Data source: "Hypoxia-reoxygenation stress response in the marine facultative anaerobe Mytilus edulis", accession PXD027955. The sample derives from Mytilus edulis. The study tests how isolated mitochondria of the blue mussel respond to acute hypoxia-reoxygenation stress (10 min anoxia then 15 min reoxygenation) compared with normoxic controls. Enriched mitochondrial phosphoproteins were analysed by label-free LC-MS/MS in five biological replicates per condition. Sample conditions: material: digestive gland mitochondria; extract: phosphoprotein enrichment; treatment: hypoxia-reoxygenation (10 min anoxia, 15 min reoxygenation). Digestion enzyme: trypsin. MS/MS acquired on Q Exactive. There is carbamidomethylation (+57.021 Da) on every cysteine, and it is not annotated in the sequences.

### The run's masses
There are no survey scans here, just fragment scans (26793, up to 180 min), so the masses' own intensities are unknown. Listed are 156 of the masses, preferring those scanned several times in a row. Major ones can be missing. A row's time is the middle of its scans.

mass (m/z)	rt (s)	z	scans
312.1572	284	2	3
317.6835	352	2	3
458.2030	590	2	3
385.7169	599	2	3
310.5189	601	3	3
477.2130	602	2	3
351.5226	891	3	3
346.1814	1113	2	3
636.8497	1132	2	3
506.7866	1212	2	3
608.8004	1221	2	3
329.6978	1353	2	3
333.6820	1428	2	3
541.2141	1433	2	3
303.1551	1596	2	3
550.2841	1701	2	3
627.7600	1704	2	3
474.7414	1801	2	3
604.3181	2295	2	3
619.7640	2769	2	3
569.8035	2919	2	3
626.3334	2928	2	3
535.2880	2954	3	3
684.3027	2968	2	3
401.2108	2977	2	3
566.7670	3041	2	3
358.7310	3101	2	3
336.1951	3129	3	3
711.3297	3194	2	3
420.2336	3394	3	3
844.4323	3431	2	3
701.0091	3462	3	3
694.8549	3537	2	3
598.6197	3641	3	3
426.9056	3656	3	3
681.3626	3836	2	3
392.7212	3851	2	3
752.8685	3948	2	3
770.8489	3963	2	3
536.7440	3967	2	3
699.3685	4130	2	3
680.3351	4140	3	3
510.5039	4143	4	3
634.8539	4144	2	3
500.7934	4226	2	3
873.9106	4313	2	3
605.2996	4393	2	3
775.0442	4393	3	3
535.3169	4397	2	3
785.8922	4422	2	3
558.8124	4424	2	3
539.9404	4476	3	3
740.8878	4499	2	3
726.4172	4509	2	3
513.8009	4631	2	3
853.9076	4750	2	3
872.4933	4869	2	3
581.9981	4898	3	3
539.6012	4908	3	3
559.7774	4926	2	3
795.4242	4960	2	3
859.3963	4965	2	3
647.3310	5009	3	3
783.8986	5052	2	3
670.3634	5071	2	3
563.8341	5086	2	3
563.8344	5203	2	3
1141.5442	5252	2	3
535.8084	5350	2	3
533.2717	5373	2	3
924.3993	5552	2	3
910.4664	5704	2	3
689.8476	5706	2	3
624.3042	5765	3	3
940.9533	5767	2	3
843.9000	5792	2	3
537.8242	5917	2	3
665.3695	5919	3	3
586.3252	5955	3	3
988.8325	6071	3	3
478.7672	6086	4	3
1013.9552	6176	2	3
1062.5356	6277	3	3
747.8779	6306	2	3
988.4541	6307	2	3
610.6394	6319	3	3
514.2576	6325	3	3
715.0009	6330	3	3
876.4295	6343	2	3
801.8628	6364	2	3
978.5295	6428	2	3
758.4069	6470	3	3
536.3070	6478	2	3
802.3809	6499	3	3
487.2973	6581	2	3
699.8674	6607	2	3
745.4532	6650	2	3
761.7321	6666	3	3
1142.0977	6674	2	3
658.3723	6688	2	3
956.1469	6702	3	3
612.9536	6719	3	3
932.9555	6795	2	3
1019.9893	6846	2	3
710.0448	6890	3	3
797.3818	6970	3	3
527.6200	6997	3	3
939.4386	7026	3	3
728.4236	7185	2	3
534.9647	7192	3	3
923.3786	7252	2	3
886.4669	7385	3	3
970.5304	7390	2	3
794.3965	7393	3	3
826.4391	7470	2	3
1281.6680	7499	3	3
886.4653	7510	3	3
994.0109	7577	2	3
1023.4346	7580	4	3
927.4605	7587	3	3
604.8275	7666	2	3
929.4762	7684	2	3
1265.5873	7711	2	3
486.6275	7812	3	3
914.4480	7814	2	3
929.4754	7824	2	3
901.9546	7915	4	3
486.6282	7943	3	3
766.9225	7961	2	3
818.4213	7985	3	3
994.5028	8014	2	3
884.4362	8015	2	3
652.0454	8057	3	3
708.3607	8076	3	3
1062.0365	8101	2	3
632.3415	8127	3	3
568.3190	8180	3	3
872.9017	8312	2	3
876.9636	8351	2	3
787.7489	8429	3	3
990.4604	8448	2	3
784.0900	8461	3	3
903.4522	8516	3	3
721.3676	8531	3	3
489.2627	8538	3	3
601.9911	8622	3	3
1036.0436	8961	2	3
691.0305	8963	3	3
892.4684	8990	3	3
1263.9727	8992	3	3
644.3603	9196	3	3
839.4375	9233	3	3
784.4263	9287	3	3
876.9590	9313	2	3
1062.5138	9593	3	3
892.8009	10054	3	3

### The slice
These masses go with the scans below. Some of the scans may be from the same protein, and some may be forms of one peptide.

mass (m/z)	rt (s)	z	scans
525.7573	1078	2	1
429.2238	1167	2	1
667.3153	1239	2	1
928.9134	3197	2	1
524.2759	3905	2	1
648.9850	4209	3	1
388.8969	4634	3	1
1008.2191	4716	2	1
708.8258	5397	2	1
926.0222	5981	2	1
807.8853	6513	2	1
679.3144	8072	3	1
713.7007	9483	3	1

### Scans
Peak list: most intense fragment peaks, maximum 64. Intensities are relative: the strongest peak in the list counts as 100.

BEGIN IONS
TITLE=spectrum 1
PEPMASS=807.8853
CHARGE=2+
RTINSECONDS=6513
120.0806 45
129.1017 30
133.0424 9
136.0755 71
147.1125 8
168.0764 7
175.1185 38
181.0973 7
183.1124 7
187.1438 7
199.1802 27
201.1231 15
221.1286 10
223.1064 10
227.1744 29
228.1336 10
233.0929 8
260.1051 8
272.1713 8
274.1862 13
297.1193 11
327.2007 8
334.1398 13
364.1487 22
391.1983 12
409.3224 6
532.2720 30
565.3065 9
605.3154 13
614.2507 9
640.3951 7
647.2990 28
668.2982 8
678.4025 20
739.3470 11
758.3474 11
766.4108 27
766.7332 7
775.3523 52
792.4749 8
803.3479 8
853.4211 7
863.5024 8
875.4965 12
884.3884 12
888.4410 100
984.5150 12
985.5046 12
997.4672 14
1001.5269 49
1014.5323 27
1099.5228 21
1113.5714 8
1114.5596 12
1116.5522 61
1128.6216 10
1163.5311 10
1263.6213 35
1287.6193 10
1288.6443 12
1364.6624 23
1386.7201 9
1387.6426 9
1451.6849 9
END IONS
Peaks accounted for: y1 +R (175.1185), y2 +V (274.1862), y4 +EE (532.2720), y5 +D (647.2990), y6 +Q (775.3523), y7 +L (888.4410), y8 +I (1001.5269), y9 +D (1116.5522), y10 +F (1263.6213), y11 +T (1364.6624), y12 +S (1451.6849), b5 (614.2507), y9-NH3 (1099.5228), b2-H2O (233.0929), b3-H2O (334.1398), a2 (223.1064), int. IL-CO (199.1802), int. IL (227.1744), int. TFD (364.1487), immonium F (120.0806), immonium Y (136.0755)
What it could be:
#1 YSTFDILQDEEVR (secure, 99%)
Protein: Glutaredoxin 3 (MEDL_67195, A0A8S3VL83)

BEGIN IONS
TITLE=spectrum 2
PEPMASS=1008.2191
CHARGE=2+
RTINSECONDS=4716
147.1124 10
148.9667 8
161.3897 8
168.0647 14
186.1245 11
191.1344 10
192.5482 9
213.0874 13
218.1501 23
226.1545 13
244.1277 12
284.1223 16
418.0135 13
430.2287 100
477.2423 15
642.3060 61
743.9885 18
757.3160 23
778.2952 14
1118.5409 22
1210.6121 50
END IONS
Peaks accounted for: -
What it could be: none found

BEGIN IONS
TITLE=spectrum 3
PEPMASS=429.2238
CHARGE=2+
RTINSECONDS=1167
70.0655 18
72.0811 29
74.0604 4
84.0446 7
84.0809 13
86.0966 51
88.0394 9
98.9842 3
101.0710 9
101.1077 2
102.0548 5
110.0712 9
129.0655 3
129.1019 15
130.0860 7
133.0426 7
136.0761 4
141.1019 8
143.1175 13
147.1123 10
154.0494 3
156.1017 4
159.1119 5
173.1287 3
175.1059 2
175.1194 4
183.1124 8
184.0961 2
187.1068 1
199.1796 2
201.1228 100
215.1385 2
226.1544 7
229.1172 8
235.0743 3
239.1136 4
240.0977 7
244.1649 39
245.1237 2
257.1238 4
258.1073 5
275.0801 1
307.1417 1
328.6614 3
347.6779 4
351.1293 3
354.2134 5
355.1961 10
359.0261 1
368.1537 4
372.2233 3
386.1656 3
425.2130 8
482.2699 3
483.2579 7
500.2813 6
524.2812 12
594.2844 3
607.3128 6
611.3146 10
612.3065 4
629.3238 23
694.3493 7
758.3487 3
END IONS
Peaks accounted for: -
What it could be: no peptide assigned

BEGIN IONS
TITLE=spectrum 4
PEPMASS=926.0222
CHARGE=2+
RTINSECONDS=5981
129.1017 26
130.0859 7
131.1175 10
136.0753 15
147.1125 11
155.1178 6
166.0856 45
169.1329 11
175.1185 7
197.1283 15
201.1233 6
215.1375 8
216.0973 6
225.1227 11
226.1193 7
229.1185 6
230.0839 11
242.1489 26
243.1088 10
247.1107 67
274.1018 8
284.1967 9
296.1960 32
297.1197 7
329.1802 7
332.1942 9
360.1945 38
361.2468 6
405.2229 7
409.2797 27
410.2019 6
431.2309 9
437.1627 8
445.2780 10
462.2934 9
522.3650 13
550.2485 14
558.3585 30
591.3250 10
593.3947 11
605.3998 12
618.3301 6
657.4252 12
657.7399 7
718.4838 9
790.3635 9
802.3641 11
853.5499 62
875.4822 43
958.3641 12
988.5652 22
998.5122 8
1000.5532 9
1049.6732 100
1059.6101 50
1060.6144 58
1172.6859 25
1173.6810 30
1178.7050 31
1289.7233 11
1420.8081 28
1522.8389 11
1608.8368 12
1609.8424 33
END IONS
Peaks accounted for: y1 +K (147.1125), y3 +AN (332.1942), y4 +L (445.2780), y5 +L (558.3585), y6 +V (657.4252), y8 +PV (853.5499), y10 +PV (1049.6732), y11 +E (1178.7050), y13 +NQ (1420.8081), b2 +VM[+15.9949] (247.1107), b3 +L (360.1945), b4 +A (431.2309), b7 +NQE (802.3641), b9 +PV (998.5122), y1-H2O (129.1017), y1-NH3 (130.0859), y12-NH3 (1289.7233), b3-CH4SO (296.1960), int. PVVL (409.2797), int. PVVLL (522.3650), int. PVPVVL (605.3998)
What it could be:
#1 VM[+15.9949]LANQEPVPVVLLANK (secure, 99%)
Protein: Ras-related protein Rab (MEDL_841, A0A8S3PUJ6)

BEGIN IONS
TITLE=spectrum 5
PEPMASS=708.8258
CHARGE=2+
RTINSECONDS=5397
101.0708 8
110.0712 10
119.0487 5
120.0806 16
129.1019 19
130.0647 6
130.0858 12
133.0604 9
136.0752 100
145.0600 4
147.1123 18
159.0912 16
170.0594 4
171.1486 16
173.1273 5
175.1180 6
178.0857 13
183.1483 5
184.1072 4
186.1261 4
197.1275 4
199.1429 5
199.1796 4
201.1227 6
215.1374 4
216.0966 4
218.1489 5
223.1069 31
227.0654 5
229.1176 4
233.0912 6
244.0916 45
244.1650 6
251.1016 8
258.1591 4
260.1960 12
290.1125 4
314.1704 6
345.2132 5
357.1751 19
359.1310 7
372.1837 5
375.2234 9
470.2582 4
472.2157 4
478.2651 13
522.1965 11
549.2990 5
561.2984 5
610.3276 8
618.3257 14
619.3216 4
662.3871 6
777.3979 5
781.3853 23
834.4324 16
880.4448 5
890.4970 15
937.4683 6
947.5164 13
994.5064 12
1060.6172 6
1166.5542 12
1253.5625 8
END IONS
Peaks accounted for: y1 +K (147.1123), y2 +I (260.1960), y3 +D (375.2234), y4 +W (561.2984), y5 +G (618.3257), y6 +Y (781.3853), y7 +V (880.4448), y8 +G (937.4683), y9 +G (994.5064), y11 +GD (1166.5542), y12 +S (1253.5625), b2 +YS (251.1016), y1-H2O (129.1019), y1-NH3 (130.0858), b2-H2O (233.0912), b3-H2O (290.1125), a2 (223.1069), int. SG (145.0600), int. DI-CO (201.1227), int. DI (229.1176), int. GWD (359.1310), int. GWDI (472.2157), int. YGWD (522.1965), immonium Y (136.0752), immonium W (159.0912)
What it could be:
#1 YSGDGGVYGWDIK (secure, 99%)
Protein: Dolichol-phosphate mannosyltransferase subunit 1 (MEDL_40196, A0A8S3T029)

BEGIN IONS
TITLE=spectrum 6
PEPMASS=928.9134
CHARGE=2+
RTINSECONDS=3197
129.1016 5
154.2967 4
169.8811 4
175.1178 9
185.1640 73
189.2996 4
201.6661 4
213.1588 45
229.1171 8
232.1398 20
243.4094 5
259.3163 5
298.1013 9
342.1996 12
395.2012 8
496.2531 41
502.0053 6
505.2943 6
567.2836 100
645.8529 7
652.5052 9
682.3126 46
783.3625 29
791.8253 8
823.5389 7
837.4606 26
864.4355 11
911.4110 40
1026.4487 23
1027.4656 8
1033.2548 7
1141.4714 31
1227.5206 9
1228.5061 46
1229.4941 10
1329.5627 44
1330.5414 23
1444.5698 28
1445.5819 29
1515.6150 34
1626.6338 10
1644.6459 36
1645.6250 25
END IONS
Peaks accounted for: -
What it could be: no peptide assigned

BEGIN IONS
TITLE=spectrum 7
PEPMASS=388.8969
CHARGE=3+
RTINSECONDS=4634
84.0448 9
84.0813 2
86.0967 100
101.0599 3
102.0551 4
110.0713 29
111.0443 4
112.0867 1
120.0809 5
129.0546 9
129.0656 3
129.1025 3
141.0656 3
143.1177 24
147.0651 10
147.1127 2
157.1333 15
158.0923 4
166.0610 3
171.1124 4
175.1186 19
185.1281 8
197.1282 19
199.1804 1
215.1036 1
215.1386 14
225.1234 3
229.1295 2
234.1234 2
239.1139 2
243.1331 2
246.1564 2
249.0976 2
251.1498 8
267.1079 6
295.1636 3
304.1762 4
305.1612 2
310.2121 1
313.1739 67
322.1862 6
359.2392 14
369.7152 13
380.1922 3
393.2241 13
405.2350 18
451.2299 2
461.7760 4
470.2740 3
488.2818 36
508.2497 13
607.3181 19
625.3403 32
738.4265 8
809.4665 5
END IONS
Peaks accounted for: y1 +K (147.1127), y3++ +FV (197.1282), y6 +VVM[+15.9949] (738.4265), y6++ (369.7152), y7 +A (809.4665), y7++ (405.2350), y8++ +L (461.7760), b2 +EL (243.1331), y1-H2O (129.1025), b2-H2O (225.1234), a1 (102.0551), a2 (215.1386), immonium E-H2O (84.0448), immonium K-NH3 (84.0813), immonium L/I (86.0967), immonium F (120.0809)
What it could be:
#1 ELLAVVM[+15.9949]FVK (favoured, 70%)
Protein: Retrovirus-related Pol polyprotein from transposon 17.6 (MEDL_10438, A0A8S3QIT3), if the peptide is right

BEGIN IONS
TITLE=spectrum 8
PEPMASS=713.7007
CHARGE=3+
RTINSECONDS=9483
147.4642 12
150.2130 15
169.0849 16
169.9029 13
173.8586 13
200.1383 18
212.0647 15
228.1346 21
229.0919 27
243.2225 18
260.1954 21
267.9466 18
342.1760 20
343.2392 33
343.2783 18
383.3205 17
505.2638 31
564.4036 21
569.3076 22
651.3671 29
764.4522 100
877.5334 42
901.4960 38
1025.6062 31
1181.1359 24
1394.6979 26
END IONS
Peaks accounted for: y2 +LK (260.1954), y5 +DYI (651.3671), y6 +I (764.4522), y7 +L (877.5334), b2 +NN (229.0919), b3 +I (342.1760), b2-NH3 (212.0647), int. NI-CO (200.1383), int. NI (228.1346), int. LIDY (505.2638)
What it could be:
#1 NNINIDDAMNFLIDYILK (probable, 90%)
Protein: Ras-related protein Rab (MEDL_841, A0A8S3PUJ6)

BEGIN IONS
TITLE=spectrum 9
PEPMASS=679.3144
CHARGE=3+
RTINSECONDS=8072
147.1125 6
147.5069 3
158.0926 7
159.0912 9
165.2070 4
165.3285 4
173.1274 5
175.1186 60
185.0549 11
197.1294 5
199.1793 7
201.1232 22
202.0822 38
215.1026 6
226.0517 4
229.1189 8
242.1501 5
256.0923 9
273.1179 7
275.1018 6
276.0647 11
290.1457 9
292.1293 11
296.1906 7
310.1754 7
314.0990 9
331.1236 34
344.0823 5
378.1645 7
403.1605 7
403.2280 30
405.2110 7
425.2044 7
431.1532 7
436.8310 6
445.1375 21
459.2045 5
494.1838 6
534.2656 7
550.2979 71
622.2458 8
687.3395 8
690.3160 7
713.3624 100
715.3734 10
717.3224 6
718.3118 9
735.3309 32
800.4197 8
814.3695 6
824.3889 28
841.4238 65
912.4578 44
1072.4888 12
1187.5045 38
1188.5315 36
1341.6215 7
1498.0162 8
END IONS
Peaks accounted for: -
What it could be: none found

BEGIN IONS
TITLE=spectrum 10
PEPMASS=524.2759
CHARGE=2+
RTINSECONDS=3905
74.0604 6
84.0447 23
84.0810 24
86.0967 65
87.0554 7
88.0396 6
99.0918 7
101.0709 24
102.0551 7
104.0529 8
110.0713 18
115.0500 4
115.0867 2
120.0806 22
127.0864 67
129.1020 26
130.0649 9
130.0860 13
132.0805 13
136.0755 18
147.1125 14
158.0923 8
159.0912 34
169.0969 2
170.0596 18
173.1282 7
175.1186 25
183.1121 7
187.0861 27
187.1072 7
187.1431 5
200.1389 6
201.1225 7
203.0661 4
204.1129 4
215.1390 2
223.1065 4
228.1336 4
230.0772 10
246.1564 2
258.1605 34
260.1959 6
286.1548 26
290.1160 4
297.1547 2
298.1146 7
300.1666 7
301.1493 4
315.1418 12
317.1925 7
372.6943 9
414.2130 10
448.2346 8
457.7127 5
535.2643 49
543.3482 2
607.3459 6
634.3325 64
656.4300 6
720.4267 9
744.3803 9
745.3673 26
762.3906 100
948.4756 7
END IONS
Peaks accounted for: y1 +R (175.1186), y2 +A (246.1564), y3 +A (317.1925), y4 +M (448.2346), y5 +S (535.2643), y6 +V (634.3325), y7 +Q (762.3906), y8 +W (948.4756), b2 +VW (286.1548), b3 +Q (414.2130), y1-NH3 (158.0923), y3-NH3 (300.1666), y7-H2O (744.3803), y7-NH3 (745.3673), y7-H2O++ (372.6943), a2 (258.1605), int. VS-H2O (169.0969), int. VS (187.1072), int. QV-CO (200.1389), int. QV (228.1336), int. SMA (290.1160), int. WQ (315.1418), immonium Q-NH3 (84.0447), immonium Q (101.0709), immonium M (104.0529), immonium W (159.0912)
What it could be:
#1 VWQVSMAAR (secure, 99%)
Protein: Small ribosomal subunit protein RACK1 (MEDL_12406, A0A8S3QLL6)

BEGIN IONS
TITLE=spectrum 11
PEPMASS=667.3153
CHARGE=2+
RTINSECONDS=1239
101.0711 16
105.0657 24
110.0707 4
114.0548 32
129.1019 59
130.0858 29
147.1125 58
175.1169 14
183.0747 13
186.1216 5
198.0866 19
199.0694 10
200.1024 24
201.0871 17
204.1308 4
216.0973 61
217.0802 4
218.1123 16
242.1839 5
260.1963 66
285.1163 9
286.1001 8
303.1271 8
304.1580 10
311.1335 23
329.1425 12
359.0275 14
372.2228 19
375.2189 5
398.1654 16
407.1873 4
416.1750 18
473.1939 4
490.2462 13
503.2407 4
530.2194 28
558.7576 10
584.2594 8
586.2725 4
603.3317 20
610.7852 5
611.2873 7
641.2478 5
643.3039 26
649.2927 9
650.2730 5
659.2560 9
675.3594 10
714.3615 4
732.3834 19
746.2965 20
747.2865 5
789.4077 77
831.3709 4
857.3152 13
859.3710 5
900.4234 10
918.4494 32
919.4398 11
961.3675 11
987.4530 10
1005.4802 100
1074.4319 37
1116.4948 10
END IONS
Peaks accounted for: y1 +K (147.1125), y2 +I (260.1963), y3 +D (375.2189), y4 +D (490.2462), y6 +GK (675.3594), y7 +G (732.3834), y8 +G (789.4077), y9 +E (918.4494), y10 +S (1005.4802), y10++ (503.2407), y12++ +SQ (610.7852), b1 +[+42.0106]-A (114.0548), b2 +S (201.0871), b3 +Q (329.1425), b4 +S (416.1750), b7 +EGG (659.2560), b11 (1074.4319), y1-H2O (129.1019), y1-NH3 (130.0858), y2-H2O (242.1839), y7-H2O (714.3615), y9-H2O (900.4234), y10-H2O (987.4530), y11-NH3 (1116.4948), y11-NH3++ (558.7576), b2-H2O (183.0747), b3-H2O (311.1335), b4-H2O (398.1654), b7-H2O (641.2478), int. GK (186.1216), int. SQ-H2O (198.0866), int. SE-H2O (199.0694), int. SQ (216.0973), int. SE (217.0802), int. SQS-H2O (285.1163), int. SQS (303.1271), immonium Q (101.0711)
What it could be:
#1 [+42.0106]-ASQSEGGGKDDIK (secure, 99%)
Protein: Dystrophia myotonica WD repeat-containing protein,WD repeat-containing protein 20 (MEDL_24678, A0A8S3RNL4)

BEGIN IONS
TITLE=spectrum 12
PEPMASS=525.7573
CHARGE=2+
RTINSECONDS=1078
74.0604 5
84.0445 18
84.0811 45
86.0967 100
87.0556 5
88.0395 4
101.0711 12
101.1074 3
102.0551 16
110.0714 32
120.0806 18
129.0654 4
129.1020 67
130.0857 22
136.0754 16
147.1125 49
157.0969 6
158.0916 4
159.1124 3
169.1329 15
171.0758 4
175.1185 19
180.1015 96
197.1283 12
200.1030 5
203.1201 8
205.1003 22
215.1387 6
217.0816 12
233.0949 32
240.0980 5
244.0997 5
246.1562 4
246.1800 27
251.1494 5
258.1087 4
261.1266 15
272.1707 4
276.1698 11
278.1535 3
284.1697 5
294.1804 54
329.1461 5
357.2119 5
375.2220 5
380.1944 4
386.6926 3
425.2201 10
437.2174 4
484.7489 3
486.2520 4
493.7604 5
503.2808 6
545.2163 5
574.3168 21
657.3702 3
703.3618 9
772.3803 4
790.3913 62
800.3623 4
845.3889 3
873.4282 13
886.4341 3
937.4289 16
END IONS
Peaks accounted for: y1 +K (147.1125), y2 +V (246.1800), y3 +E (375.2220), y4 +Q (503.2808), y5 +A (574.3168), y6 +E (703.3618), y7 +S (790.3913), y8 +M[+15.9949] (937.4289), b2 +LM[+15.9949] (261.1266), y1-H2O (129.1020), y1-NH3 (130.0857), y3-H2O (357.2119), y4-NH3 (486.2520), y7-H2O (772.3803), y7-H2O++ (386.6926), y8-CH4SO (873.4282), b2-CH4SO (197.1283), parent-CH4SO++ (493.7604), int. EAQ (329.1461), immonium E-H2O (84.0445), immonium K-NH3 (84.0811), immonium L/I (86.0967), immonium Q (101.0711), immonium K (101.1074), immonium E (102.0551)
What it could be:
#1 LM[+15.9949]SEAQEVK (probable, 90%)
Protein: Peroxisomal carnitine O-octanoyltransferase (MEDL_62705, A0A8S3V3E1)

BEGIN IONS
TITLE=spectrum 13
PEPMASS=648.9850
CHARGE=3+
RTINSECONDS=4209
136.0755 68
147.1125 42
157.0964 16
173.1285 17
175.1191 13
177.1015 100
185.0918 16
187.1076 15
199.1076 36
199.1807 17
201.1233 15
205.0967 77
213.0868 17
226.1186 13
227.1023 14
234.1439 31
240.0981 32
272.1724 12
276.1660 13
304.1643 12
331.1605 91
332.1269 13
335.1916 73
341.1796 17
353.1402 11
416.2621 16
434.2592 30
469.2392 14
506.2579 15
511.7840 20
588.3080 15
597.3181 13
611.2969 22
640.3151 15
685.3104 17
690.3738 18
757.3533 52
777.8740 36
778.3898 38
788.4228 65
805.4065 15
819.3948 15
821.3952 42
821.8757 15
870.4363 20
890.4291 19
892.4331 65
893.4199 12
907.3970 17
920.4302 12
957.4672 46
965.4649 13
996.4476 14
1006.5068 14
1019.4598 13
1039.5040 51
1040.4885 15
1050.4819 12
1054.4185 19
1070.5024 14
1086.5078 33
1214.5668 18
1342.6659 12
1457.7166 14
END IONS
Peaks accounted for: y1 +K (147.1125), y2 +S (234.1439), y3 +T (335.1916), y4 +V (434.2592), y5 +Y (597.3181), y6 +C (757.3533), y7 +L (870.4363), y8 +S (957.4672), y9 +E (1086.5078), y10 +Q (1214.5668), y11 +K (1342.6659), y13++ +PD (777.8740), y14++ +S (821.3952), b2 +GF (205.0967), b3 +V (304.1643), a2 (177.1015), a3 (276.1660), int. SP-CO (157.0964), int. SL-CO (173.1285), int. SP (185.0918), int. VS (187.1076), int. SL (201.1233), int. PD (213.0868), int. PDK (341.1796), int. PDKQ (469.2392), int. PDKQES (685.3104), immonium Y (136.0755)
What it could be:
#1 GFVSPDKQESLCYVTSK (secure, 99%)
Protein: Nodal modulator 3,Nodal modulator 1,Nodal modulator 2 (MEDL_24300, A0A8S3RPJ4)

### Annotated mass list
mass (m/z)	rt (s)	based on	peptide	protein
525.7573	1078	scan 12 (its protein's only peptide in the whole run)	LM[+15.9949]SEAQEVK	Peroxisomal carnitine O-octanoyltransferase (A0A8S3V3E1) (rests on one peptide)
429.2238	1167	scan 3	unknown	-
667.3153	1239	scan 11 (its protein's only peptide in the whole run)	[+42.0106]-ASQSEGGGKDDIK	Dystrophia myotonica WD repeat-containing protein,WD repeat-containing protein 20 (A0A8S3RNL4) (rests on one peptide)
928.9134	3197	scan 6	unknown	-
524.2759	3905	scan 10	VWQVSMAAR	Small ribosomal subunit protein RACK1 (A0A8S3QLL6)
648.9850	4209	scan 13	GFVSPDKQESLCYVTSK	Nodal modulator 3,Nodal modulator 1,Nodal modulator 2 (A0A8S3RPJ4)
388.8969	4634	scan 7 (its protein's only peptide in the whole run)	ELLAVVM[+15.9949]FVK (uncertain)	Retrovirus-related Pol polyprotein from transposon 17.6 (A0A8S3QIT3), if the peptide is right (rests on one peptide)
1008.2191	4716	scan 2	unknown	-
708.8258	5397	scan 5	YSGDGGVYGWDIK	Dolichol-phosphate mannosyltransferase subunit 1 (A0A8S3T029)
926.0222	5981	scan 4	VM[+15.9949]LANQEPVPVVLLANK	Ras-related protein Rab (A0A8S3PUJ6)
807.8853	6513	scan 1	YSTFDILQDEEVR	Glutaredoxin 3 (A0A8S3VL83)
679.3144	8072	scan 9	unknown	-
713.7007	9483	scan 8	NNINIDDAMNFLIDYILK	Ras-related protein Rab (A0A8S3PUJ6)

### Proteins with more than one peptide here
- Scans 4 and 8: 2 peptides of Ras-related protein Rab (MEDL_841, A0A8S3PUJ6). These scans cover residues 114-130 and 162-179 of its 220 residues.